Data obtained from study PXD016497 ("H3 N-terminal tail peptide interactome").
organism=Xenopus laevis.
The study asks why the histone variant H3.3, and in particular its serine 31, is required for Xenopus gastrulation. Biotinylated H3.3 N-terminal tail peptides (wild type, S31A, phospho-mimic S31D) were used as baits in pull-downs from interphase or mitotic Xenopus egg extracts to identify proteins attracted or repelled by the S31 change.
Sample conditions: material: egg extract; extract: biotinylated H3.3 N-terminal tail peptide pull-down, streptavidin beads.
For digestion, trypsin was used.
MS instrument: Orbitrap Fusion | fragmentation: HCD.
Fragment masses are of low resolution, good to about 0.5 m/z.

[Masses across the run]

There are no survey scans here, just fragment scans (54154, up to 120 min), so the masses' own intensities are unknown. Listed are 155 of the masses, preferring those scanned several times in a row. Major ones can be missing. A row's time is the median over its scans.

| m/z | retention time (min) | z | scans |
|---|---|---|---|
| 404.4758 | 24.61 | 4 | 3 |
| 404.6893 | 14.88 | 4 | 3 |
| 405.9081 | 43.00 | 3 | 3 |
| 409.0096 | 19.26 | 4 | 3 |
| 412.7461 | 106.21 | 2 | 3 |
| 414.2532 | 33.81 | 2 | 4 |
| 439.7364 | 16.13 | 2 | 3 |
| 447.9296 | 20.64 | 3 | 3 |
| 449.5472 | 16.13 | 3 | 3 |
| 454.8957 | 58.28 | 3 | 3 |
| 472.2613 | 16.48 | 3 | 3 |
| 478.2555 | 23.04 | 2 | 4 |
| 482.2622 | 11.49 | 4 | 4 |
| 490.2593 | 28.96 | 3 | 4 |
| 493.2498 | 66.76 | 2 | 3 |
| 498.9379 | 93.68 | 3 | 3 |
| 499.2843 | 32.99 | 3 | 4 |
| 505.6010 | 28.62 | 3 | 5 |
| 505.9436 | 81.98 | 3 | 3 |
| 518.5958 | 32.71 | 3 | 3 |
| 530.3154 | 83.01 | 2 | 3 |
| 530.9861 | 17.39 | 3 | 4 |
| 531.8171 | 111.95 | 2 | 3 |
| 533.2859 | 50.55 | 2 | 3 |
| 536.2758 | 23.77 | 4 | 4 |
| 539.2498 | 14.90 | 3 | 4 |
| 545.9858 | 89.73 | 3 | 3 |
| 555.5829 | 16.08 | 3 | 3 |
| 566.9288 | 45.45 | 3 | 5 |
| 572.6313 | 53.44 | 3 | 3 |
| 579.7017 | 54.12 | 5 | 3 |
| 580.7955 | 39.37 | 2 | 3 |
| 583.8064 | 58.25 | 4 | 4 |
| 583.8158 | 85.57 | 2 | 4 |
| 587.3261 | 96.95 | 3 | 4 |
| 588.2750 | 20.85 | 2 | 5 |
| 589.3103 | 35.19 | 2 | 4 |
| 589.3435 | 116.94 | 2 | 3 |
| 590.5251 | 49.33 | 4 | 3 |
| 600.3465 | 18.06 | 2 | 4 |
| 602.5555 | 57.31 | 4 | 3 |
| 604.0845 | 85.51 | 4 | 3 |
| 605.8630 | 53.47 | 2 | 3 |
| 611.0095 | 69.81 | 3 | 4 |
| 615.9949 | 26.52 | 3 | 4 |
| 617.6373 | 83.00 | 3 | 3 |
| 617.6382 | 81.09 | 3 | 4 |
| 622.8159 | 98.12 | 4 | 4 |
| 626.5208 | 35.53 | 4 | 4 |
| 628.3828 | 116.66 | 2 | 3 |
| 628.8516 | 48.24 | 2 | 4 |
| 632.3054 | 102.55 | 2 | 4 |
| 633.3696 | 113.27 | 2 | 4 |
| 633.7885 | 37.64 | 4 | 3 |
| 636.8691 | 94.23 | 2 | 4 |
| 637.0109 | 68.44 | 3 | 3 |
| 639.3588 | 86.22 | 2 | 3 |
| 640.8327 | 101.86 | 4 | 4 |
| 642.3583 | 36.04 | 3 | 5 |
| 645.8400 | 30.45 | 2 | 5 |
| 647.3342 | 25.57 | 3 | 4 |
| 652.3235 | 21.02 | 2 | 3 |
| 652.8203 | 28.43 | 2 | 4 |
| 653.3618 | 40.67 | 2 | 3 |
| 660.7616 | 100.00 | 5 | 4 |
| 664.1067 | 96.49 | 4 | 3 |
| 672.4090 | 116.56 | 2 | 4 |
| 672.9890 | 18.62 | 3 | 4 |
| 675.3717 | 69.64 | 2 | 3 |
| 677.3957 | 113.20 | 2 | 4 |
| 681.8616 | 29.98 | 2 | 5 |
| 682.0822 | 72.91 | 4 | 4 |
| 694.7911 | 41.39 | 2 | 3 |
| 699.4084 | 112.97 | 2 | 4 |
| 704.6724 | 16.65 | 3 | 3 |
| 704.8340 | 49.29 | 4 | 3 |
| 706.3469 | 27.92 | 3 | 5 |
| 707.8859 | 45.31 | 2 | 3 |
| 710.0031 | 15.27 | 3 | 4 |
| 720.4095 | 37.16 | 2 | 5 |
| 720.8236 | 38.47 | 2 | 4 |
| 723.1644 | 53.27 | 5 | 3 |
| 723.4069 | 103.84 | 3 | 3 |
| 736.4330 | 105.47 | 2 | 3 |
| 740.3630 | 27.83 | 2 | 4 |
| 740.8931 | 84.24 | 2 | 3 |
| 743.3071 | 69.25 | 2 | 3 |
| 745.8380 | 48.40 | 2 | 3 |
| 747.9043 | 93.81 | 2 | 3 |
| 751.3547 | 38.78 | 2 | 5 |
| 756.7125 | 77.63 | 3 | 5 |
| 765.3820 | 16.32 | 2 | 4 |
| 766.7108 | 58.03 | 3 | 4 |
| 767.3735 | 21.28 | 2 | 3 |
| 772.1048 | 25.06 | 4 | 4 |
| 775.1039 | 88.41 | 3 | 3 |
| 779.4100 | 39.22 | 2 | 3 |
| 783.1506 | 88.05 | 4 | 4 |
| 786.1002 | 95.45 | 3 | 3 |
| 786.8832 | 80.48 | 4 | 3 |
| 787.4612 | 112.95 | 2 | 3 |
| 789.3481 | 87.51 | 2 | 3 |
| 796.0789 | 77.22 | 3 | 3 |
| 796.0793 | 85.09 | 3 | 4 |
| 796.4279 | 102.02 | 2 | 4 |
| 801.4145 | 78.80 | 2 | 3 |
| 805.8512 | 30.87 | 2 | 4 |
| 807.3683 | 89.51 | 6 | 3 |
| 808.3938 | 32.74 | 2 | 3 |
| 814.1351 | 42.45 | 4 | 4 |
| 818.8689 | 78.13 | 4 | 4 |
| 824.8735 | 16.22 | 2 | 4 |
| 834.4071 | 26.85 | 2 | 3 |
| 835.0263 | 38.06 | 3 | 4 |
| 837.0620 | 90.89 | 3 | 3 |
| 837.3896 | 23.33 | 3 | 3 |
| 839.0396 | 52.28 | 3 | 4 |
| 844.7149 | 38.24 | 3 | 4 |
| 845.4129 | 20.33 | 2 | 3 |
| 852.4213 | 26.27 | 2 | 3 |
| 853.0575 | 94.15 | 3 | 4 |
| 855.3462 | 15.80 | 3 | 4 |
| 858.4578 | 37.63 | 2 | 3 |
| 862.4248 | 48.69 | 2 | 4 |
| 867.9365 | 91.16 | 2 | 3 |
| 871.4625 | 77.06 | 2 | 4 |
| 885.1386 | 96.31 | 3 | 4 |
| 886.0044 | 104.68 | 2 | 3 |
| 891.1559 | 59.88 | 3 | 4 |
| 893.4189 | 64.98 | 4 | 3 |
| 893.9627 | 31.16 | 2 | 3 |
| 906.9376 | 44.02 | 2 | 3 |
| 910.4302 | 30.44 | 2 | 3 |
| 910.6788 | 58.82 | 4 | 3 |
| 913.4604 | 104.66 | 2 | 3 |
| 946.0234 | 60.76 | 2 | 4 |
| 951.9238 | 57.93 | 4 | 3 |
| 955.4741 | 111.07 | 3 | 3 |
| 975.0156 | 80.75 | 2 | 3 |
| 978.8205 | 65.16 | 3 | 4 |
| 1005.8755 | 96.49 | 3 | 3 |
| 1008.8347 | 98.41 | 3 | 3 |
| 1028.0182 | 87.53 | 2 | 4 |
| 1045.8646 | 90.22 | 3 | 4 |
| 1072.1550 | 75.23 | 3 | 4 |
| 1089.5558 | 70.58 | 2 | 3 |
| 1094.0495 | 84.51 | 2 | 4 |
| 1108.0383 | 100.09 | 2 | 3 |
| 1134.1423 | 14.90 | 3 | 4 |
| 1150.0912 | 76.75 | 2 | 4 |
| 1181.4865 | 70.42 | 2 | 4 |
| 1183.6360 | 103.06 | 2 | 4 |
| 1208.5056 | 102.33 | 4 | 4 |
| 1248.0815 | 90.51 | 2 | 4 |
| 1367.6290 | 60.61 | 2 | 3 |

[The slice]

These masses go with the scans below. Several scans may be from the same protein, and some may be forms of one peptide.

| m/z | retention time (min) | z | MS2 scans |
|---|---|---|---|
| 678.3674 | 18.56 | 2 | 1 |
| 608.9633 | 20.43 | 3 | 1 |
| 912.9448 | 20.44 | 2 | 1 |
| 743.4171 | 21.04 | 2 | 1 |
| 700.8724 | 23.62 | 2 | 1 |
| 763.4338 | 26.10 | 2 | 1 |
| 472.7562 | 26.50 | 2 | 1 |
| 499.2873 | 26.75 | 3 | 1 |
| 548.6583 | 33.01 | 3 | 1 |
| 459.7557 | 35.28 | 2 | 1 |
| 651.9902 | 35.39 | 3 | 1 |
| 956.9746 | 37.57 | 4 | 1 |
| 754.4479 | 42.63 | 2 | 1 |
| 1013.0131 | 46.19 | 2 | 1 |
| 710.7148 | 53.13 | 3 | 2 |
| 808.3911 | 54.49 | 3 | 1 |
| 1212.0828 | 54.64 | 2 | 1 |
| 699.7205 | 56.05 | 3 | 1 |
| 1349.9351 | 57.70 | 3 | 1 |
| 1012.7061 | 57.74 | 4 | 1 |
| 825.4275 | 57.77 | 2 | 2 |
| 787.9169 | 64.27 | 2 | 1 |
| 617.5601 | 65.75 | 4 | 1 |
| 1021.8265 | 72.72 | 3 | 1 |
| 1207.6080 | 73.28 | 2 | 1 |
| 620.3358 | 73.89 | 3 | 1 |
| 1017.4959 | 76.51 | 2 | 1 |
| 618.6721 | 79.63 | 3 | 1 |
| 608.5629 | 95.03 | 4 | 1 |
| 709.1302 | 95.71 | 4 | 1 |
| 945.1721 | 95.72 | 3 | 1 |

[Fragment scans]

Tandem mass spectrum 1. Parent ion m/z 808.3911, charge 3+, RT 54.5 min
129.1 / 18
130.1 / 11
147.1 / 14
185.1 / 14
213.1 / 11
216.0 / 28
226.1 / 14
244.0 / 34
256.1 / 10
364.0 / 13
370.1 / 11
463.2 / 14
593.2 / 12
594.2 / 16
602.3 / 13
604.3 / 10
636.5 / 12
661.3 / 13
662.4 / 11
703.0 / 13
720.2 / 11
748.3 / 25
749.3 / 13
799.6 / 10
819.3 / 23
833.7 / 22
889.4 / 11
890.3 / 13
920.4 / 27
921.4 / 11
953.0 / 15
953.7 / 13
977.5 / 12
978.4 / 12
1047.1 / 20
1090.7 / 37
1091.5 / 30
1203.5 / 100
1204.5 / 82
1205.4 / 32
Plausible peptides:
1. NESGIQEPEHVPWTASSGTAGIR (90%)
From: Nuclear pore complex protein Nup133 (XELAEV_18018579mg, A0A974DD84)
Peaks accounted for:
- a2, 216.0
- b2-H2O, 226.1
- b2, 244.0
- b4-H2O, 370.1
- y7, 661.3
- y14²⁺, 720.2
- y8, 748.3
- y8 isotope, 749.3
- y9, 819.3
- y16²⁺, 833.7
- y10, 920.4
- y10 isotope, 921.4
- y18-H2O²⁺, 953.0
- y20²⁺, 1047.1
- y21²⁺, 1090.7
- y12, 1203.5
- y12 isotope, 1204.5

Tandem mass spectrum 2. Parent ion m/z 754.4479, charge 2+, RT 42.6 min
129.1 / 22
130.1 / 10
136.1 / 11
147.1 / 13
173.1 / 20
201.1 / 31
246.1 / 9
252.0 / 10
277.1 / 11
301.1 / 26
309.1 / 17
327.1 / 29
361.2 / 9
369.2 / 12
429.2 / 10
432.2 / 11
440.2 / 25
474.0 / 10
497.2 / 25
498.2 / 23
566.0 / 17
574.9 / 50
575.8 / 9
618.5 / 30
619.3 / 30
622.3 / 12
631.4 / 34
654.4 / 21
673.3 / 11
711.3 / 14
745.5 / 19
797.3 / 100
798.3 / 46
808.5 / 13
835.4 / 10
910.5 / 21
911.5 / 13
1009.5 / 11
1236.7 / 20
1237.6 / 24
Plausible peptides:
1. SLAPTQIPLSAKPGK (99%)
From: Treacher Collins-Franceschetti syndrome 1 S homeolog isoform X1 (tcof1.S, A0A8J0UYA2)
Peaks accounted for:
- y1-H2O, 129.1
- y1, 147.1
- a2, 173.1
- b2, 201.1
- y3, 301.1
- b4, 369.2
- y4, 429.2
- y12²⁺, 619.3
- y13²⁺, 654.4
- b7, 711.3
- parent-H2O²⁺, 745.5
- y8, 797.3
- y8 isotope, 798.3
- b8, 808.5
- y9, 910.5
- y9 isotope, 911.5
- y12, 1236.7

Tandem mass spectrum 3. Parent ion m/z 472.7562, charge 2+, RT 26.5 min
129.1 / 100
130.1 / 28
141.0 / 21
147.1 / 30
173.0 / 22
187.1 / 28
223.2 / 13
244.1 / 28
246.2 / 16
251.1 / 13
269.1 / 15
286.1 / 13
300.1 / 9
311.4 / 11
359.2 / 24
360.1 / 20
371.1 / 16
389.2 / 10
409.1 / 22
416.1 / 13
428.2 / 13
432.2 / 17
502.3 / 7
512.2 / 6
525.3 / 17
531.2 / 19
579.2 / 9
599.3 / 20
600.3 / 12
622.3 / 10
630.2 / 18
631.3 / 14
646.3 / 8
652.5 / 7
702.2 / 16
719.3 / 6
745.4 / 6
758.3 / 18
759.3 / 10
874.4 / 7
Plausible peptides:
1. ADGAVDGIVK (99%)
From: Band 4.1-like protein 2 isoform X1 (epb41l2.L, A0A8J1KNI1)
Peaks accounted for:
- y1-H2O, 129.1
- y1, 147.1
- b2, 187.1
- b3, 244.1
- y2, 246.2
- y3, 359.2
- y4, 416.1
- b6-NH3, 512.2
- y5, 531.2
- y6, 630.2
- y8, 758.3
- y8 isotope, 759.3

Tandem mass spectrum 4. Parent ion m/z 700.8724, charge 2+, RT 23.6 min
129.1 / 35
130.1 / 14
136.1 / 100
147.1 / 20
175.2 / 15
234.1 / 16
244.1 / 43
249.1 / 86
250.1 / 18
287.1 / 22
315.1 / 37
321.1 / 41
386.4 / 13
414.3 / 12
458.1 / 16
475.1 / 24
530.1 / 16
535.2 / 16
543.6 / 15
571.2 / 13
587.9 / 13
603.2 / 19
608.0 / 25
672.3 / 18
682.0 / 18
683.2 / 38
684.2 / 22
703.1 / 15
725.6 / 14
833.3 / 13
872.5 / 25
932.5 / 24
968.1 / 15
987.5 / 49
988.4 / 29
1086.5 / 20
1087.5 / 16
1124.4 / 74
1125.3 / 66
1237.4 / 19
Against scan 3, the neutral mass is about 456.23 Da heavier. The peaks in common include scan 3's b3 and y1. Shifted by that mass: scan 3's y4 to 872.5 (y8 here), y5 to 987.5 (y9 here), y6 to 1086.5 (y10 here).
Plausible peptides:
1. ADGAVDGIVKAQEK (99%)
From: Band 4.1-like protein 2 isoform X1 (epb41l2.L, A0A8J1KNI1)
Peaks accounted for:
- y1-H2O, 129.1
- y1, 147.1
- b3, 244.1
- a4, 287.1
- b4, 315.1
- b5, 414.3
- y4-NH3, 458.1
- y4, 475.1
- y5, 603.2
- y12²⁺, 608.0
- y8, 872.5
- y9, 987.5
- y9 isotope, 988.4
- y10, 1086.5
- y10 isotope, 1087.5

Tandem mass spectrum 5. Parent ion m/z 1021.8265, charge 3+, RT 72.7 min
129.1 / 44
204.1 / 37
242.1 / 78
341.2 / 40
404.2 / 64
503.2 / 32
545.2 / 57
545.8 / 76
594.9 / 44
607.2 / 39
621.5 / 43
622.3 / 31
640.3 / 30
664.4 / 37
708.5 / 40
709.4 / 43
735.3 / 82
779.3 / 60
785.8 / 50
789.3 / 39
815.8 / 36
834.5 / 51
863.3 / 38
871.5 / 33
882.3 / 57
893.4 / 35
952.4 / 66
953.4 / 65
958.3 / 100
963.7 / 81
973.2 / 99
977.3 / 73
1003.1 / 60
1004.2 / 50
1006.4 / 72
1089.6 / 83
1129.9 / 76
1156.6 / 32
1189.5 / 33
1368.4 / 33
Plausible peptides: not identified

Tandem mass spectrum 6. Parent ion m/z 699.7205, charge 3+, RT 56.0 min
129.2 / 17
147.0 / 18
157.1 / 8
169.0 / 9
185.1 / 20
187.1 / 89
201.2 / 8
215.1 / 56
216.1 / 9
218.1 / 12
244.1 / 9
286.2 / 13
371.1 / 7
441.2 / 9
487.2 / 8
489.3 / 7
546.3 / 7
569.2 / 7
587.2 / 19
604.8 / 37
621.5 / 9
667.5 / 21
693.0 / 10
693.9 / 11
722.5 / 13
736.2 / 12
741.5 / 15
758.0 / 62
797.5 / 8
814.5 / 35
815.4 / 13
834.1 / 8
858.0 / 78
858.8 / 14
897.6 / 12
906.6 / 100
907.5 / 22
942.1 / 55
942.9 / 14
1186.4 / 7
Plausible peptides:
1. TLAPSIATRPQWTQTNLAK (99%)
From: Treacher Collins-Franceschetti syndrome 1 S homeolog isoform X1 (tcof1.S, A0A8J0UYA2)
Peaks accounted for:
- y1-H2O, 129.2
- y1, 147.0
- a2, 187.1
- y2-NH3, 201.2
- b2, 215.1
- y2, 218.1
- b3, 286.2
- y5, 546.3
- b11²⁺, 569.2
- y16³⁺, 604.8
- parent-H2O³⁺, 693.9
- y12²⁺, 722.5
- y13²⁺, 758.0
- y14²⁺, 814.5
- y15²⁺, 858.0
- y16-H2O²⁺, 897.6
- y16²⁺, 906.6
- y17²⁺, 942.1
- y10, 1186.4

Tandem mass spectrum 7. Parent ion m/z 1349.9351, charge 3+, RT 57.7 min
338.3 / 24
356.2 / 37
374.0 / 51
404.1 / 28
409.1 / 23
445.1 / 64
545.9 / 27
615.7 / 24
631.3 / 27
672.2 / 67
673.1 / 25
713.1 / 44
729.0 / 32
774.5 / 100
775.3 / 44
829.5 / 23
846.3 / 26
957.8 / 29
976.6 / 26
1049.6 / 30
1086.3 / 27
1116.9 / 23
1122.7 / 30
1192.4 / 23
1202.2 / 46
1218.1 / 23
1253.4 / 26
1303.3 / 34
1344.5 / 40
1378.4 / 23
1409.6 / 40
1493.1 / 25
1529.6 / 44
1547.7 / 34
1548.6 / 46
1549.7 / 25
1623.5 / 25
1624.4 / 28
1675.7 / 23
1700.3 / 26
Plausible peptides:
1. [Acetyl]-TTEATSGIELNDSRQPEDQEEQPATSSEESQQVQEK (90%)
From: Band 4.1-like protein 2 isoform X1 (epb41l2.L, A0A8J1KNI1)
Peaks accounted for:
- b3, 374.0
- y3, 404.1
- b4, 445.1
- y5, 631.3
- b7-H2O, 672.2
- b7-H2O isotope, 673.1
- y14²⁺, 774.5
- y7, 846.3
- y9-H2O, 1086.3
- b20²⁺, 1122.7
- y21²⁺, 1202.2
- y24-H2O²⁺, 1378.4
- y26-H2O²⁺, 1493.1
- y14-H2O, 1529.6
- y14, 1547.7
- y28²⁺, 1623.5
- y15, 1675.7
- b31-H2O²⁺, 1700.3

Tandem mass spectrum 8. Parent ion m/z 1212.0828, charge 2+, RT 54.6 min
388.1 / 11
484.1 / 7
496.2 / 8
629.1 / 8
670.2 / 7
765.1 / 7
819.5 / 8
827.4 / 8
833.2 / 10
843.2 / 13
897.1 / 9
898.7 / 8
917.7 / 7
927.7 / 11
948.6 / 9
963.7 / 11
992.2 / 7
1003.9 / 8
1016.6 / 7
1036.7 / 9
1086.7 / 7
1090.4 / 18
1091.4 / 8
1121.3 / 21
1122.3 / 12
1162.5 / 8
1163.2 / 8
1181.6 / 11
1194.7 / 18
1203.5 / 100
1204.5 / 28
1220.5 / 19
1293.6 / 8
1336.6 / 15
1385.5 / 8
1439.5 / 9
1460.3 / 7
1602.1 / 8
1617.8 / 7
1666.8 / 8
Same neutral mass as scan 1, in a different charge state and at about the same time. Shared peaks include that scan's y9, y12, y16²⁺ and y21²⁺.
Plausible peptides:
1. NESGIQEPEHVPWTASSGTAGIR (90%)
From: Nuclear pore complex protein Nup133 (XELAEV_18018579mg, A0A974DD84)
Peaks accounted for:
- b4, 388.1
- b5-NH3, 484.1
- b6, 629.1
- y9, 819.5
- a8, 827.4
- y16²⁺, 833.2
- y21²⁺, 1090.4
- b10, 1121.3
- b10 isotope, 1122.3
- y12, 1203.5
- y12 isotope, 1204.5
- b11, 1220.5
- y14, 1439.5

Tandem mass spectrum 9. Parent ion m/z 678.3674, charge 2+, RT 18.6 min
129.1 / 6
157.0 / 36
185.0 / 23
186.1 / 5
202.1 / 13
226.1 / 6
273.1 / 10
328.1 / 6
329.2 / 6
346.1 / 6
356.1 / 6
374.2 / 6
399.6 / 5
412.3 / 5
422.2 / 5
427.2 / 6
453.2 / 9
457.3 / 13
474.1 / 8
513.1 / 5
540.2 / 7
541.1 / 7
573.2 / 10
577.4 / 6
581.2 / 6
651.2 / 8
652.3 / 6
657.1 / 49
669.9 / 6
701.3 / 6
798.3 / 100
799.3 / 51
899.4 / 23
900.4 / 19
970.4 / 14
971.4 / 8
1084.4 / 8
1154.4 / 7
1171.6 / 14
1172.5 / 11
Plausible peptides:
1. ALSNATPQVQQAK (99%)
From: Treacher Collins-Franceschetti syndrome 1 S homeolog isoform X1 (tcof1.S, A0A8J0UYA2)
Peaks accounted for:
- y1-H2O, 129.1
- a2, 157.0
- b2, 185.0
- y3-H2O, 328.1
- y3, 346.1
- y7²⁺, 399.6
- b5, 457.3
- y4, 474.1
- b6-H2O, 540.2
- b6-NH3, 541.1
- y5, 573.2
- y6, 701.3
- y7, 798.3
- y7 isotope, 799.3
- y8, 899.4
- y9, 970.4
- y9 isotope, 971.4
- y10, 1084.4
- y11-NH3, 1154.4
- y11, 1171.6
- y11 isotope, 1172.5

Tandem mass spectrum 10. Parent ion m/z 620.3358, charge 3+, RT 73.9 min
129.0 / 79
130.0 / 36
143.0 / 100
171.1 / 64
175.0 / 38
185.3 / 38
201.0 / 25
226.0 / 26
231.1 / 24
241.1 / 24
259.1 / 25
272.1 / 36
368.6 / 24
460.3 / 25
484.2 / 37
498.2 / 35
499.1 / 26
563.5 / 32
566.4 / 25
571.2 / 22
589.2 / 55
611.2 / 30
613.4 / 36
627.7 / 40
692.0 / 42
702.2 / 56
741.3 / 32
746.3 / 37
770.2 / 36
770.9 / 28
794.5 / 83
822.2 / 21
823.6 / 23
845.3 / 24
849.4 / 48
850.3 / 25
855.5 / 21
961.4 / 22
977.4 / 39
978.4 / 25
Plausible peptides:
1. GLTPAEAELQFLENAKK (99%)
From: Band 4.1-like protein 2 isoform X1 (epb41l2.L, A0A8J1KNI1)
Peaks accounted for:
- y1-H2O, 129.0
- a2, 143.0
- b2, 171.1
- y4²⁺, 231.1
- b3, 272.1
- y4, 460.3
- y5-H2O, 571.2
- y5, 589.2
- y13²⁺, 746.3
- y14²⁺, 794.5
- y15²⁺, 845.3
- y7, 849.4
- y7 isotope, 850.3
- y8, 977.4
- y8 isotope, 978.4

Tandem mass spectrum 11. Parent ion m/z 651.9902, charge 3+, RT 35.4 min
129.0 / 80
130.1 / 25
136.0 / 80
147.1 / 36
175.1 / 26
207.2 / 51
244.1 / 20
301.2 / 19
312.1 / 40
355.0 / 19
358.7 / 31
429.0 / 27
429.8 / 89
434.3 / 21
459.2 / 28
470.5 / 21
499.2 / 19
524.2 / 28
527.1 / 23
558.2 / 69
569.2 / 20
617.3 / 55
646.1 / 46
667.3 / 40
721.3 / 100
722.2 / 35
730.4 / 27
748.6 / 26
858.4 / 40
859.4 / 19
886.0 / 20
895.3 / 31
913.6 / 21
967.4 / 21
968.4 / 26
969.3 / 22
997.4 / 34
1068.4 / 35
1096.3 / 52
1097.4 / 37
Plausible peptides:
1. QAGREEYYVHYVGLNR (99%)
From: Nuclear factor 7, ovary (Q91431)
Peaks accounted for:
- Y immonium, 136.0
- y1, 175.1
- b4²⁺, 207.2
- y7²⁺, 429.8
- y4, 459.2
- b8²⁺ or b12³⁺, 499.2
- b5-H2O, 524.2
- y5, 558.2
- b10²⁺, 617.3
- parent-H2O³⁺, 646.1
- y6, 721.3
- y6 isotope, 722.2
- b12²⁺, 748.6
- y7, 858.4
- y7 isotope, 859.4
- y15²⁺, 913.6
- b8, 997.4
- b9, 1096.3
- b9 isotope, 1097.4

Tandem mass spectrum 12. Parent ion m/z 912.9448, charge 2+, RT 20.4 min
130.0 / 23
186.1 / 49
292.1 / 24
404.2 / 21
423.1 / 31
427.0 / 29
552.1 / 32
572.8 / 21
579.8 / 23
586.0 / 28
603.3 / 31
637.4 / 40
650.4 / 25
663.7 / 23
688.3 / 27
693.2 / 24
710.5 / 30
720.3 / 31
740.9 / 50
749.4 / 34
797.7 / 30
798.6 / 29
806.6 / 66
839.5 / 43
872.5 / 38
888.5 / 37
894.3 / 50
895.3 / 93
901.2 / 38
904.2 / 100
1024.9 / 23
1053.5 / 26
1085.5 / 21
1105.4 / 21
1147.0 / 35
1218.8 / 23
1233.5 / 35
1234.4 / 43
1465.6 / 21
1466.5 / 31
Plausible peptides:
1. NVSQYKEHVTSEFEK (90%)
From: Nuclear factor 7, ovary (Q91431)
Peaks accounted for:
- y1-NH3, 130.0
- a2, 186.1
- y3, 423.1
- y4, 552.1
- b11²⁺, 637.4
- b6, 720.3
- y13²⁺, 806.6
- y7, 839.5
- parent-H2O²⁺, 904.2
- b9, 1085.5
- y9, 1105.4
- y10, 1233.5

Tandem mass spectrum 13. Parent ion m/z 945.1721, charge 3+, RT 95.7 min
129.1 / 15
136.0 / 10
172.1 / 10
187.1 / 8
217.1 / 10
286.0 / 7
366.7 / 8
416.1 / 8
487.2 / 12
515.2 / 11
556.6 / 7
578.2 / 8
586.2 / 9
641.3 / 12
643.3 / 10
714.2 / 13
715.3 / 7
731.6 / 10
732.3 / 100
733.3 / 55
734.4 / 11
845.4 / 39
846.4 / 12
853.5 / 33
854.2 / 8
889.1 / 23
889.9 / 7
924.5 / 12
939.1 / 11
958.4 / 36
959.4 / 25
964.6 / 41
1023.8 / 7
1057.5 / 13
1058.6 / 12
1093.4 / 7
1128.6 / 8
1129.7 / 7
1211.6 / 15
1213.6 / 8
Plausible peptides:
1. GNIKDLKDLDVSEYDAVIIPGGFGVAK (90%)
From: DJ-1/PfpI domain-containing protein (XELAEV_18038698mg, A0A974C6H4)
Peaks accounted for:
- y1-H2O, 129.1
- Y immonium, 136.0
- b2, 172.1
- y8²⁺, 366.7
- b10²⁺, 556.6
- y6, 578.2
- b6, 641.3
- b13²⁺ or y8-H2O, 714.2
- y8, 732.3
- y8 isotope, 733.3
- y9, 845.4
- y9 isotope, 846.4
- b15²⁺, 853.5
- b16²⁺, 889.1
- parent-H2O³⁺, 939.1
- y10, 958.4
- y10 isotope, 959.4
- y11, 1057.5
- y12, 1128.6
- b11, 1211.6

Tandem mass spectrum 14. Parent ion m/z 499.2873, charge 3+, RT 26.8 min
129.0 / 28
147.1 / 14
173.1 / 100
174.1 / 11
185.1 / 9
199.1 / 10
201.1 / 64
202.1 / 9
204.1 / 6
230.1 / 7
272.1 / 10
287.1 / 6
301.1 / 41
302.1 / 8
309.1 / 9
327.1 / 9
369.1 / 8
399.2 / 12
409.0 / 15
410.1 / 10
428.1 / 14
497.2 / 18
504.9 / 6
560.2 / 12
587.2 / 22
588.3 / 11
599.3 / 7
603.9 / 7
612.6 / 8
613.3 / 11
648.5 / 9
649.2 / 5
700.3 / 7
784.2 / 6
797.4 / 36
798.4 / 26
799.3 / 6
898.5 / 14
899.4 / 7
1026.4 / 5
Plausible peptides:
1. SLAPTQTPLSAKPGK (99%)
From: Treacher Collins-Franceschetti syndrome 1 S homeolog isoform X1 (tcof1.S, A0A8J0UYA2)
Peaks accounted for:
- y1-H2O, 129.0
- y1, 147.1
- a2, 173.1
- b4²⁺, 185.1
- b2, 201.1
- y2, 204.1
- b3, 272.1
- y3, 301.1
- b4, 369.1
- y8²⁺, 399.2
- y12³⁺, 409.0
- y10-H2O²⁺, 504.9
- y6, 587.2
- y6 isotope, 588.3
- y12-H2O²⁺, 603.9
- y12²⁺, 613.3
- y13²⁺, 648.5
- y7, 700.3
- y8, 797.4
- y9, 898.5
- y9 isotope, 899.4
- y10, 1026.4

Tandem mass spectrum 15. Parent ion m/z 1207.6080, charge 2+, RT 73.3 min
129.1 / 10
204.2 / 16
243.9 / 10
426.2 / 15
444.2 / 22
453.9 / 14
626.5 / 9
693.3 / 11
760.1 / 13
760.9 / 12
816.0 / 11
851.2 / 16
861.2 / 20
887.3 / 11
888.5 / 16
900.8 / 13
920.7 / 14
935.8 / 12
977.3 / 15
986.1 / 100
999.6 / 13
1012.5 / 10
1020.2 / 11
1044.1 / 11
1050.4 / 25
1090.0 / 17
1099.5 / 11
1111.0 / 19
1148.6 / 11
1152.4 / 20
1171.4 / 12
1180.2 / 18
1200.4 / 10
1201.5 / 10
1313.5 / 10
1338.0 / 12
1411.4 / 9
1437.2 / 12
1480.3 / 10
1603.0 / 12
Plausible peptides:
1. SLDGAPIGGTTDQSLLKDYTYAK (90%)
From: Band 4.1-like protein 2 isoform X1 (epb41l2.L, A0A8J1KNI1)
Peaks accounted for:
- y1-H2O, 129.1
- b5-H2O, 426.2
- b5, 444.2
- a7, 626.5
- b8-H2O, 693.3
- y6, 760.1
- y7, 888.5
- y18²⁺, 986.1
- y20²⁺, 1050.4
- y10, 1201.5

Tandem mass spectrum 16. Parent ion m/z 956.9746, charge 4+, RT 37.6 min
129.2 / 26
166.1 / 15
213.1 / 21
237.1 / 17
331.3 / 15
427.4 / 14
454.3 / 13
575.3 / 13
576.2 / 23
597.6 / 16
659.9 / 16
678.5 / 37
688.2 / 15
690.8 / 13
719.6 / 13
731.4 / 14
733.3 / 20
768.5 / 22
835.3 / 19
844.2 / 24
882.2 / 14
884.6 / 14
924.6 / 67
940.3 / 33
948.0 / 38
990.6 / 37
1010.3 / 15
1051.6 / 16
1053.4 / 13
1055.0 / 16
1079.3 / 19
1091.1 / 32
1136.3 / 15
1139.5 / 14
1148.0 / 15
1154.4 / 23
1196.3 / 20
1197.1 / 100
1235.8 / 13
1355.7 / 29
Plausible peptides:
1. LVLTKPPKEVETNGTDQEEMTEPTEQPDSKTPQK (90%)
From: Nuclear factor 7, ovary (Q91431)
Peaks accounted for:
- b2, 213.1
- y4²⁺, 237.1
- b4, 427.4
- y12²⁺, 678.5
- y6, 688.2
- b7-H2O, 731.4
- y25³⁺, 940.3
- b18²⁺, 990.6
- b19²⁺, 1055.0
- y29³⁺, 1091.1
- y10-H2O, 1139.5
- b22²⁺, 1235.8
- y12, 1355.7

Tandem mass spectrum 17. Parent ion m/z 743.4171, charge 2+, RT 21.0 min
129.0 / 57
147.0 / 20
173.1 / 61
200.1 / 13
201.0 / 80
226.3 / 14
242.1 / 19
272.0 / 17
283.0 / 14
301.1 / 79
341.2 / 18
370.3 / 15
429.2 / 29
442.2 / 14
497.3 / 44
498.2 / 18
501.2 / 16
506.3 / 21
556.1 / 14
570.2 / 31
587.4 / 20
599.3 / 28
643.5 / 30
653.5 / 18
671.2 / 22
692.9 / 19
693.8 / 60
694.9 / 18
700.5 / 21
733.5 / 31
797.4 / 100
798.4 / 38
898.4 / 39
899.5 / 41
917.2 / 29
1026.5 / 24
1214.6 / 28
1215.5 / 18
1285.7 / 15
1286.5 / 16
Plausible peptides:
1. SLASTQTPLSAKPGK (99%)
From: Treacher Collins-Franceschetti syndrome 1 S homeolog isoform X1 (tcof1.S, A0A8J0UYA2)
Peaks accounted for:
- y1-H2O, 129.0
- y1, 147.0
- a2, 173.1
- b2, 201.0
- b3, 272.0
- y3-H2O, 283.0
- y3, 301.1
- b4-H2O, 341.2
- y4, 429.2
- b5-H2O, 442.2
- b6-H2O, 570.2
- y6, 587.4
- y13²⁺, 643.5
- b7-H2O, 671.2
- y8, 797.4
- y8 isotope, 798.4
- y9, 898.4
- b9, 899.5
- y10, 1026.5
- y12, 1214.6
- y12 isotope, 1215.5
- y13, 1285.7

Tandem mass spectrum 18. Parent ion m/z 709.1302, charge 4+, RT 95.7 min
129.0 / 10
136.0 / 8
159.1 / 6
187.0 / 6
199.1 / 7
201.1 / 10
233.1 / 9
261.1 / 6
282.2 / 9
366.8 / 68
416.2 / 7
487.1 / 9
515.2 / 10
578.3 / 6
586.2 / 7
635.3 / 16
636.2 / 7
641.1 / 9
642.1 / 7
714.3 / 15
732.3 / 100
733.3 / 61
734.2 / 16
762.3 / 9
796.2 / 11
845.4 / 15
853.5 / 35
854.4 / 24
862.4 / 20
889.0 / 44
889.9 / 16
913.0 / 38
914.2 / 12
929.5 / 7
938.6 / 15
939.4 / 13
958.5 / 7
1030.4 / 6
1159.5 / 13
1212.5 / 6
The same neutral mass as scan 13, in a different charge state and at about the same time. The peaks in common include scan 13's b15²⁺, b16²⁺, y6, y8, y8²⁺, y9 and y10.
Plausible peptides:
1. GNIKDLKDLDVSEYDAVIIPGGFGVAK (90%)
From: DJ-1/PfpI domain-containing protein (XELAEV_18038698mg, A0A974C6H4)
Peaks accounted for:
- y1-H2O, 129.0
- Y immonium, 136.0
- y3²⁺, 159.1
- y2-NH3, 201.1
- y5²⁺, 261.1
- y8²⁺, 366.8
- y6, 578.3
- y7, 635.3
- y7 isotope, 636.2
- b12-H2O²⁺ or b6, 641.1
- b13²⁺ or y8-H2O, 714.3
- y8, 732.3
- y8 isotope, 733.3
- b14²⁺, 796.2
- y9, 845.4
- b15²⁺, 853.5
- b16²⁺, 889.0
- b17-H2O²⁺, 929.5
- b17²⁺, 938.6
- y10, 958.5

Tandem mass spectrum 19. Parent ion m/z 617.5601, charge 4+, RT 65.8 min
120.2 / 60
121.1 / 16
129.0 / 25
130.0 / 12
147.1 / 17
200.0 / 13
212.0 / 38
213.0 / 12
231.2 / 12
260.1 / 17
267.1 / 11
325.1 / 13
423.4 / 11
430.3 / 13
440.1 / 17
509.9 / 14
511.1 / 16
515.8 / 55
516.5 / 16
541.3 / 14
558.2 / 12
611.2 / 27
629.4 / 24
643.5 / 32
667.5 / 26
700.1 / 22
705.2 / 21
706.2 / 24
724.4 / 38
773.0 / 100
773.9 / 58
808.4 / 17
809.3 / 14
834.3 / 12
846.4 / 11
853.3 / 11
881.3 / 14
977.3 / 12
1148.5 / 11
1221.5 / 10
Plausible peptides:
1. AGAQTEFFAPNIDQMHVVNHIK (99%)
From: DJ-1/PfpI domain-containing protein (XELAEV_18038698mg, A0A974C6H4)
Peaks accounted for:
- F immonium, 120.2
- b2, 129.0
- y1, 147.1
- b3, 200.0
- y2, 260.1
- y4, 511.1
- y13³⁺, 515.8
- b6, 558.2
- y10²⁺, 611.2
- y11²⁺, 667.5
- b7, 705.2
- y12²⁺, 724.4
- y13²⁺, 773.0
- y14²⁺, 808.4
- b8-H2O, 834.3
- y7, 846.4
- y8, 977.3

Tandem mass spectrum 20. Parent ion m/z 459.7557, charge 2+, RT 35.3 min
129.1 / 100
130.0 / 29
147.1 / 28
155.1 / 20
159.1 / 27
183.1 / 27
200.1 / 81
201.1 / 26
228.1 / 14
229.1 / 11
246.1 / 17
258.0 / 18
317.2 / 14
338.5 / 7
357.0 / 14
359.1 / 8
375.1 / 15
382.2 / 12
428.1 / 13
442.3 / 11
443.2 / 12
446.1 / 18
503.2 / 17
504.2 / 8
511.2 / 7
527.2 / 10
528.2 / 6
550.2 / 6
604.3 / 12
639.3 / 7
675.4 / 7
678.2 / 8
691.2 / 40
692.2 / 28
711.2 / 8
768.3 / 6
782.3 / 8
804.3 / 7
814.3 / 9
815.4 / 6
Plausible peptides:
1. NLSTWAVK (99%)
From: DJ-1/PfpI domain-containing protein (XELAEV_18038698mg, A0A974C6H4)
Peaks accounted for:
- y1-H2O, 129.1
- y1, 147.1
- W immonium, 159.1
- a2, 200.1
- b2 or y2-H2O, 228.1
- y2, 246.1
- y3, 317.2
- y4, 503.2
- y5, 604.3
- y6, 691.2
- y7, 804.3

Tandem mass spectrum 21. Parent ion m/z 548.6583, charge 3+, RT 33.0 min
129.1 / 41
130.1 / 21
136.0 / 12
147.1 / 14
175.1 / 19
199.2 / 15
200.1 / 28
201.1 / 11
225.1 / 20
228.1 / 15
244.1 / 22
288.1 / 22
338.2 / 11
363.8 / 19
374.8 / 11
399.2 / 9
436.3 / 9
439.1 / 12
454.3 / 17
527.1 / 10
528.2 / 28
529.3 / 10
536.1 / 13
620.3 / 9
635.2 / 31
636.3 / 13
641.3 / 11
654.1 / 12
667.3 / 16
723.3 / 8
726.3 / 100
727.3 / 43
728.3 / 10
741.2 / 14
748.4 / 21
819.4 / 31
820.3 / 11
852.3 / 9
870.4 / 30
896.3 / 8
Plausible peptides:
1. SHITPVLAVPTPQKR (99%)
From: Treacher Collins-Franceschetti syndrome 1 S homeolog isoform X1 (tcof1.S, A0A8J0UYA2)
Peaks accounted for:
- y1, 175.1
- b2, 225.1
- b3, 338.2
- y6²⁺, 363.8
- b7²⁺, 374.8
- y12³⁺, 436.3
- b4, 439.1
- y4, 528.2
- y4 isotope, 529.3
- b5, 536.1
- b6, 635.2
- b6 isotope, 636.3
- y12²⁺, 654.1
- y6, 726.3
- y6 isotope, 727.3
- b7, 748.4
- b8, 819.4
- b8 isotope, 820.3
- y8, 896.3

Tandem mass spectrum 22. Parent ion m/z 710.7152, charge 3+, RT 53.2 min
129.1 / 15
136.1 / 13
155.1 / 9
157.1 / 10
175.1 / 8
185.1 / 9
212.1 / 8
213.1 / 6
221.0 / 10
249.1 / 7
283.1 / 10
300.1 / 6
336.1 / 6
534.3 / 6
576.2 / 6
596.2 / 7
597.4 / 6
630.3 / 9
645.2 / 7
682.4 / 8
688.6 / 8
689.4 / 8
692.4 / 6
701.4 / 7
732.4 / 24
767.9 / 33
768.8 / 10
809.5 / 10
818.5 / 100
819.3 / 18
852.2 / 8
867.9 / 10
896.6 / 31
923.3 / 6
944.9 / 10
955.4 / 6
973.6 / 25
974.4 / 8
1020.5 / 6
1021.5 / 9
Plausible peptides:
1. ALGPGVTASSSPSALYSPVGRR (99%)
From: Nuclear pore complex protein Nup133 (XELAEV_18018579mg, A0A974DD84)
Peaks accounted for:
- Y immonium, 136.1
- a2 or y1-H2O, 157.1
- y1, 175.1
- b2, 185.1
- y6²⁺, 336.1
- b7, 596.2
- y19³⁺, 630.3
- y12²⁺, 645.2
- y14²⁺, 732.4
- y15²⁺, 767.9
- y16-H2O²⁺, 809.5
- y16²⁺, 818.5
- y17²⁺, 867.9
- y18²⁺, 896.6
- y19²⁺, 944.9
- y20²⁺, 973.6
- y21-H2O²⁺ or y21-NH3²⁺, 1021.5

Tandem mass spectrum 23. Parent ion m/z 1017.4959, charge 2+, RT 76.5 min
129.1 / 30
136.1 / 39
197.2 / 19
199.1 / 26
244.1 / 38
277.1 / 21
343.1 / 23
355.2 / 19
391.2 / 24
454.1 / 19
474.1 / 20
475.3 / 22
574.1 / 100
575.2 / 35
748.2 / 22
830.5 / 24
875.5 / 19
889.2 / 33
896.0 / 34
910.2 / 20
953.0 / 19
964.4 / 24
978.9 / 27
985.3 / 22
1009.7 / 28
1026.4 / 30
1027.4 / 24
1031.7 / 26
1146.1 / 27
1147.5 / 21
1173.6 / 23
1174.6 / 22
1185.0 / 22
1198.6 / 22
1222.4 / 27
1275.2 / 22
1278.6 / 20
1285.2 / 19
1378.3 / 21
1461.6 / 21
Plausible peptides:
1. YLNEVELFHSIDPNESK (90%)
From: Prostaglandin E synthase 3 (ptges3.S, A0A8J0ULN7)
Peaks accounted for:
- y1-H2O, 129.1
- b2, 277.1
- b3, 391.2
- y5, 574.1
- y5 isotope, 575.2
- b6, 748.2
- y8, 889.2
- y9, 1026.4
- y9 isotope, 1027.4
- y10, 1173.6

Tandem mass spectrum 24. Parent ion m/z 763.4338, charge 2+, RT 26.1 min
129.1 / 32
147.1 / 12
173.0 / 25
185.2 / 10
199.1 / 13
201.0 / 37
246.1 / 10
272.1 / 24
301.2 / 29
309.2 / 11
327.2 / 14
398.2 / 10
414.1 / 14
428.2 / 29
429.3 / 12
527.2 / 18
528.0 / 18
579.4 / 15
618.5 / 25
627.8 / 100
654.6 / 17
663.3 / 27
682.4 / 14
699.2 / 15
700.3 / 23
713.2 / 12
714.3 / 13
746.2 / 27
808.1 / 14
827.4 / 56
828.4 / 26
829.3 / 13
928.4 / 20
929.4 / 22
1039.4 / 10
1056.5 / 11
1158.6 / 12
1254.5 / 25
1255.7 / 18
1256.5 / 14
Plausible peptides:
1. SLAPTQTPLSTKPGK (99%)
From: Treacher Collins-Franceschetti syndrome 1 S homeolog isoform X1 (tcof1.S, A0A8J0UYA2)
Peaks accounted for:
- y1-H2O, 129.1
- y1, 147.1
- a2, 173.0
- b2, 201.0
- b3, 272.1
- y3, 301.2
- y8²⁺, 414.1
- y11²⁺, 579.4
- y12²⁺, 627.8
- y13²⁺, 663.3
- b7, 699.2
- y8, 827.4
- y8 isotope, 828.4
- y9, 928.4
- y10-NH3, 1039.4
- y10, 1056.5
- y12, 1254.5
- y12 isotope, 1255.7

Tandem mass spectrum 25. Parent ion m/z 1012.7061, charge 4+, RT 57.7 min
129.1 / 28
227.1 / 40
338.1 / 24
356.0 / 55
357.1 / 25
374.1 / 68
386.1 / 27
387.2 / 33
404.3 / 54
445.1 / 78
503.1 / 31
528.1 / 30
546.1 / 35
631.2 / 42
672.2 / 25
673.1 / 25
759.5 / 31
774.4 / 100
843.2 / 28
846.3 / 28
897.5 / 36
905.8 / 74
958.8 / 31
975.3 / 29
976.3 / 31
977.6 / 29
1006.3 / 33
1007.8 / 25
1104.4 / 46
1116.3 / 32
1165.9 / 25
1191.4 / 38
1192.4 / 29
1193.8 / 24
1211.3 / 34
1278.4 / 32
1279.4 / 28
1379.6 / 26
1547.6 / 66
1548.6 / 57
The same neutral mass as scan 7, in a different charge state and at about the same time. Recurring here: that scan's b3, b4, y3, y5, y7, y14 and y14²⁺.
Plausible peptides:
1. [Acetyl]-TTEATSGIELNDSRQPEDQEEQPATSSEESQQVQEK (90%)
From: Band 4.1-like protein 2 isoform X1 (epb41l2.L, A0A8J1KNI1)
Peaks accounted for:
- b2-H2O, 227.1
- b3-H2O, 356.0
- b3, 374.1
- y3-H2O, 386.1
- y3, 404.3
- b4, 445.1
- y4, 503.1
- b5-H2O, 528.1
- b5, 546.1
- y5, 631.2
- b7-H2O, 672.2
- b14²⁺ or y6, 759.5
- y14²⁺, 774.4
- y7, 846.3
- y8, 975.3
- y9, 1104.4
- y10, 1191.4
- y10 isotope, 1192.4
- y11, 1278.4
- y11 isotope, 1279.4
- y12, 1379.6
- y14, 1547.6
- y14 isotope, 1548.6

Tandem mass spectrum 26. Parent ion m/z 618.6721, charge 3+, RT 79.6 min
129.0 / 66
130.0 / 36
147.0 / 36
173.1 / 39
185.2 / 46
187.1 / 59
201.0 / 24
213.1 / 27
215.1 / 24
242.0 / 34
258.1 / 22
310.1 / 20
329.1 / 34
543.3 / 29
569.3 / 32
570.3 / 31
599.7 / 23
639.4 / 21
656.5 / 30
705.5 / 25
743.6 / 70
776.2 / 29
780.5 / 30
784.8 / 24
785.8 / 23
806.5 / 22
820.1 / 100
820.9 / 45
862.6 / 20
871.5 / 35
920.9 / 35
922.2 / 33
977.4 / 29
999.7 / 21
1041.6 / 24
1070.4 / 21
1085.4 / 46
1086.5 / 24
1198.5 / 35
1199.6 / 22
Plausible peptides:
1. LTAEQILYNIKQEYK (99%)
From: Akirin-2 (akirin2.S, Q6GQB5)
Peaks accounted for:
- y1-H2O, 129.0
- y1, 147.0
- a2, 187.1
- b2, 215.1
- a3, 258.1
- y2, 310.1
- y8²⁺ or b5, 543.3
- y9²⁺, 599.7
- y10²⁺, 656.5
- y12-H2O²⁺ or y12-NH3²⁺, 776.2
- y12²⁺, 784.8
- y13²⁺, 820.1
- y7, 922.2
- y8, 1085.4
- y8 isotope, 1086.5
- y9, 1198.5
- y9 isotope, 1199.6

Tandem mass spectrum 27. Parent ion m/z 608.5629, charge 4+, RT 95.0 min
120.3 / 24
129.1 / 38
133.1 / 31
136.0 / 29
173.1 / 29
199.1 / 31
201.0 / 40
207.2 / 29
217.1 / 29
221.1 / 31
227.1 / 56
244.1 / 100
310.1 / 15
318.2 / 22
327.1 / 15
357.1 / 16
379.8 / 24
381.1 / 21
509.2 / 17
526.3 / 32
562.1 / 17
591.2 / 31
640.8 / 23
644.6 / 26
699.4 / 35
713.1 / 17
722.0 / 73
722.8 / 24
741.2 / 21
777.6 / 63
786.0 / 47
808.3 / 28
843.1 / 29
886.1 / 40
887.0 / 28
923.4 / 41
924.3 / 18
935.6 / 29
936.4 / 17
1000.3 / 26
Plausible peptides:
1. FSTPEVSLQDIYKDWIQHPK (99%)
From: Treacher Collins-Franceschetti syndrome 1 S homeolog isoform X1 (tcof1.S, A0A8J0UYA2)
Peaks accounted for:
- y1-H2O, 129.1
- Y immonium, 136.0
- a2, 207.2
- b2-H2O or b4²⁺, 217.1
- y2, 244.1
- b3-H2O, 318.2
- y3, 381.1
- y4, 509.2
- y8²⁺, 526.3
- b5, 562.1
- y14³⁺, 591.2
- y17³⁺, 699.4
- y11²⁺, 722.0
- y12²⁺, 786.0
- y6, 808.3
- y14²⁺, 886.1
- y7, 923.4
- y7 isotope, 924.3
- y15²⁺, 935.6
- y16²⁺, 1000.3

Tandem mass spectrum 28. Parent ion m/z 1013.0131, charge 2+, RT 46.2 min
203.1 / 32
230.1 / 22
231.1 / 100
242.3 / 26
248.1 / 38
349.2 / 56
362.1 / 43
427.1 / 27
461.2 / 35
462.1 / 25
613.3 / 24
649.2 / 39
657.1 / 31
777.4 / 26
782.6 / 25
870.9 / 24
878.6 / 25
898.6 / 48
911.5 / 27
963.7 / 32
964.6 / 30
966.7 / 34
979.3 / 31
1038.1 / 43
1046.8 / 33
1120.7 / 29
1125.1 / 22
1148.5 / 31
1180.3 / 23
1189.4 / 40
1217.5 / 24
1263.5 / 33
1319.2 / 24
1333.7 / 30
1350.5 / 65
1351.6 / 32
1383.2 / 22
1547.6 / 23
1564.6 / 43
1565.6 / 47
Plausible peptides:
1. TEMVTISDATQRTEITTK (99%)
From: Band 4.1-like protein 2 isoform X1 (epb41l2.L, A0A8J1KNI1)
Peaks accounted for:
- a2, 203.1
- y2-H2O, 230.1
- b2, 231.1
- y2, 248.1
- y3, 349.2
- b3, 362.1
- b4, 461.2
- b6-H2O, 657.1
- b14²⁺ or y14²⁺, 782.6
- y10, 1148.5
- y11, 1263.5
- b12, 1333.7
- y12, 1350.5
- y12 isotope, 1351.6
- y14-NH3, 1547.6
- y14, 1564.6
- y14 isotope, 1565.6

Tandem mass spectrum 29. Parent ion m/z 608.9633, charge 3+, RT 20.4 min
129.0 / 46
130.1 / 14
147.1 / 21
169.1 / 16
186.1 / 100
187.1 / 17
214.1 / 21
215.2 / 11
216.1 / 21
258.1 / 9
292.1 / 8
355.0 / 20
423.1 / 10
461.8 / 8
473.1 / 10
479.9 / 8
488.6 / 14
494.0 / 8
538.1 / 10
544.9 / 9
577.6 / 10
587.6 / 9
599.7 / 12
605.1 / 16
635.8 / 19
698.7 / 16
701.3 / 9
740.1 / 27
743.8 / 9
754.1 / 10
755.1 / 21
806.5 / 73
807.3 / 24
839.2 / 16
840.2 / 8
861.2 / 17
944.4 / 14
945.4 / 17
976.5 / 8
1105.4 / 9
The same neutral mass as scan 12, at another charge and at about the same time. Recurring here: that scan's y3, y7, y9 and y13²⁺.
Plausible peptides:
1. NVSQYKEHVTSEFEK (99%)
From: Nuclear factor 7, ovary (Q91431)
Peaks accounted for:
- y1-H2O, 129.0
- y1, 147.1
- a2, 186.1
- b2, 214.1
- y2-H2O, 258.1
- y3, 423.1
- y8²⁺, 488.6
- b8²⁺, 494.0
- y13³⁺, 538.1
- y11²⁺, 698.7
- y6, 740.1
- y13²⁺, 806.5
- y7, 839.2
- y7 isotope, 840.2
- y8, 976.5
- y9, 1105.4

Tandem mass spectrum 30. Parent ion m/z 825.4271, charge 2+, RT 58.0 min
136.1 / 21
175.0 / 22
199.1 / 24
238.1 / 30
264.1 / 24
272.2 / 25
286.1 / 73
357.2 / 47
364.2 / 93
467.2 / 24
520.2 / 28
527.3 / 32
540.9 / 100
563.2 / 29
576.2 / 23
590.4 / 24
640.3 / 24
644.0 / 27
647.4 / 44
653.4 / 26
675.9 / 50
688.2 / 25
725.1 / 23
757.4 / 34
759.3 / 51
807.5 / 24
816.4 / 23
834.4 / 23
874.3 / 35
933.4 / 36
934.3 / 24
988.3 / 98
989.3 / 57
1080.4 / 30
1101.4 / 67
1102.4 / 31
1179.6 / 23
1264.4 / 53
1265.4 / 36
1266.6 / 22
Plausible peptides:
1. SSSSAGAEVVLYNLPR (20%)
2. DSPGIPPSAGAHQLFR (15%)
From: Uncharacterized protein LOC100137621 isoform X1 (rmc1.L, A0A1L8HG57), if the peptide is right
Peaks accounted for under the best match:
- Y immonium, 136.1
- y1 or b2, 175.0
- y2, 272.2
- a7, 520.2
- y6-H2O, 757.4
- parent-H2O²⁺, 816.4
- y7, 874.3
- b11, 988.3
- b11 isotope, 989.3

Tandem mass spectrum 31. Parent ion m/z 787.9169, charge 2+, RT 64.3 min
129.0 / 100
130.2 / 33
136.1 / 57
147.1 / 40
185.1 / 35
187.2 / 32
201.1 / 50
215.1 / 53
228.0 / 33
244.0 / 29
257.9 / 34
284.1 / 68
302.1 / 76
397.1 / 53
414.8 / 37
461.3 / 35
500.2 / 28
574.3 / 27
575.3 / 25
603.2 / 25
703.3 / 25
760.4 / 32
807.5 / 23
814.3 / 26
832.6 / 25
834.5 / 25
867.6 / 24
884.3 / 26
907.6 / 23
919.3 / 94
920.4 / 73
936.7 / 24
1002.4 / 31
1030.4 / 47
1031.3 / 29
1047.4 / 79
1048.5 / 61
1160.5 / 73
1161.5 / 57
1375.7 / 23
Plausible peptides:
1. AETLLQSEELNSLK (99%)
From: Nuclear pore complex protein Nup133 (XELAEV_18018579mg, A0A974DD84)
Peaks accounted for:
- y1-H2O, 129.0
- y1, 147.1
- b2, 201.1
- b3-H2O, 284.1
- b3, 302.1
- b4-H2O, 397.1
- y4, 461.3
- a5, 500.2
- y5, 574.3
- y6, 703.3
- y7-H2O, 814.3
- y7, 832.6
- y8, 919.3
- y9, 1047.4
- y9 isotope, 1048.5
- y10, 1160.5
- y10 isotope, 1161.5

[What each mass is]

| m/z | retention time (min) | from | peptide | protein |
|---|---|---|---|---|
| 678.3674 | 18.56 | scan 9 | ALSNATPQVQQAK | tcof1.S |
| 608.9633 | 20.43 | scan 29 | NVSQYKEHVTSEFEK | Nuclear factor 7, ovary (Q91431) |
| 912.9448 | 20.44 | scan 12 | NVSQYKEHVTSEFEK | Nuclear factor 7, ovary (Q91431) |
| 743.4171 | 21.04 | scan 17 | SLASTQTPLSAKPGK | tcof1.S |
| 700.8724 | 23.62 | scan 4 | ADGAVDGIVKAQEK | epb41l2.L |
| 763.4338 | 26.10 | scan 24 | SLAPTQTPLSTKPGK | tcof1.S |
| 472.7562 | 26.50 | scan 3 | ADGAVDGIVK | epb41l2.L |
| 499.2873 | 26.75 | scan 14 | SLAPTQTPLSAKPGK | tcof1.S |
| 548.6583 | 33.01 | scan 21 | SHITPVLAVPTPQKR | tcof1.S |
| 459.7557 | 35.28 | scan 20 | NLSTWAVK | DJ-1/PfpI domain-containing protein (A0A974C6H4) |
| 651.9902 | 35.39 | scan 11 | QAGREEYYVHYVGLNR | Nuclear factor 7, ovary (Q91431) |
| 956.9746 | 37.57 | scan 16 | LVLTKPPKEVETNGTDQEEMTEPTEQPDSKTPQK | Nuclear factor 7, ovary (Q91431) |
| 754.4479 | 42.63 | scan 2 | SLAPTQIPLSAKPGK | tcof1.S |
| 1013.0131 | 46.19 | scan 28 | TEMVTISDATQRTEITTK | epb41l2.L |
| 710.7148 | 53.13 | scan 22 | ALGPGVTASSSPSALYSPVGRR | Nuclear pore complex protein Nup133 (A0A974DD84) |
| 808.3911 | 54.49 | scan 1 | NESGIQEPEHVPWTASSGTAGIR | Nuclear pore complex protein Nup133 (A0A974DD84) |
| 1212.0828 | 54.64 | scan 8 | NESGIQEPEHVPWTASSGTAGIR | Nuclear pore complex protein Nup133 (A0A974DD84) |
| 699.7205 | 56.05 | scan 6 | TLAPSIATRPQWTQTNLAK | tcof1.S |
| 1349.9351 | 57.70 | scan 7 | [Acetyl]-TTEATSGIELNDSRQPEDQEEQPATSSEESQQVQEK | epb41l2.L |
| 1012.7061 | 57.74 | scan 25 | [Acetyl]-TTEATSGIELNDSRQPEDQEEQPATSSEESQQVQEK | epb41l2.L |
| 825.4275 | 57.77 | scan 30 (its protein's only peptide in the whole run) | SSSSAGAEVVLYNLPR (only a guess) | rmc1.L, if the peptide is right (rests on one peptide) |
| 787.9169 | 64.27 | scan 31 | AETLLQSEELNSLK | Nuclear pore complex protein Nup133 (A0A974DD84) |
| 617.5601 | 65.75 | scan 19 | AGAQTEFFAPNIDQMHVVNHIK | DJ-1/PfpI domain-containing protein (A0A974C6H4) |
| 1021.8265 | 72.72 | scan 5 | unknown | - |
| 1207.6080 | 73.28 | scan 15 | SLDGAPIGGTTDQSLLKDYTYAK | epb41l2.L |
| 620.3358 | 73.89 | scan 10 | GLTPAEAELQFLENAKK | epb41l2.L |
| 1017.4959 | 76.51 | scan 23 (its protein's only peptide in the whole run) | YLNEVELFHSIDPNESK | ptges3.S (rests on one peptide) |
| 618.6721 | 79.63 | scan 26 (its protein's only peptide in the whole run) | LTAEQILYNIKQEYK | akirin2.S (rests on one peptide) |
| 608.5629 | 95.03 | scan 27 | FSTPEVSLQDIYKDWIQHPK | tcof1.S |
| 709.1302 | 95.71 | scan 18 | GNIKDLKDLDVSEYDAVIIPGGFGVAK | DJ-1/PfpI domain-containing protein (A0A974C6H4) |
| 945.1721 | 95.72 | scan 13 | GNIKDLKDLDVSEYDAVIIPGGFGVAK | DJ-1/PfpI domain-containing protein (A0A974C6H4) |

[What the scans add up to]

- Scans 1, 8, 22 and 31: 3 peptides of Nuclear pore complex protein Nup133 (XELAEV_18018579mg, A0A974DD84). These scans cover residues 27-48, 738-760 and 1106-1119 of its 1140 residues.
- Scans 2, 6, 9, 14, 17, 21, 24 and 27: 8 peptides of Treacher Collins-Franceschetti syndrome 1 S homeolog isoform X1 (tcof1.S, A0A8J0UYA2). These scans cover residues 36-55, 99-111, 404-418, 524-538, 584-598, 704-718, 894-912 and 1408-1422 of its 1649 residues.
- Scans 3, 4, 7, 10, 15, 25 and 28: 6 peptides of Band 4.1-like protein 2 isoform X1 (epb41l2.L, A0A8J1KNI1). These scans cover residues 2-37, 372-388, 538-574 and 1072-1089 of its 1203 residues.
- Scans 11, 12, 16 and 29: 3 peptides of Nuclear factor 7, ovary (Q91431). These scans cover residues 48-63, 74-107 and 303-317 of its 610 residues.
- Scans 13, 18, 19 and 20: 3 peptides of DJ-1/PfpI domain-containing protein (XELAEV_18038698mg, A0A974C6H4). These scans cover residues 33-54 and 74-108 of its 225 residues.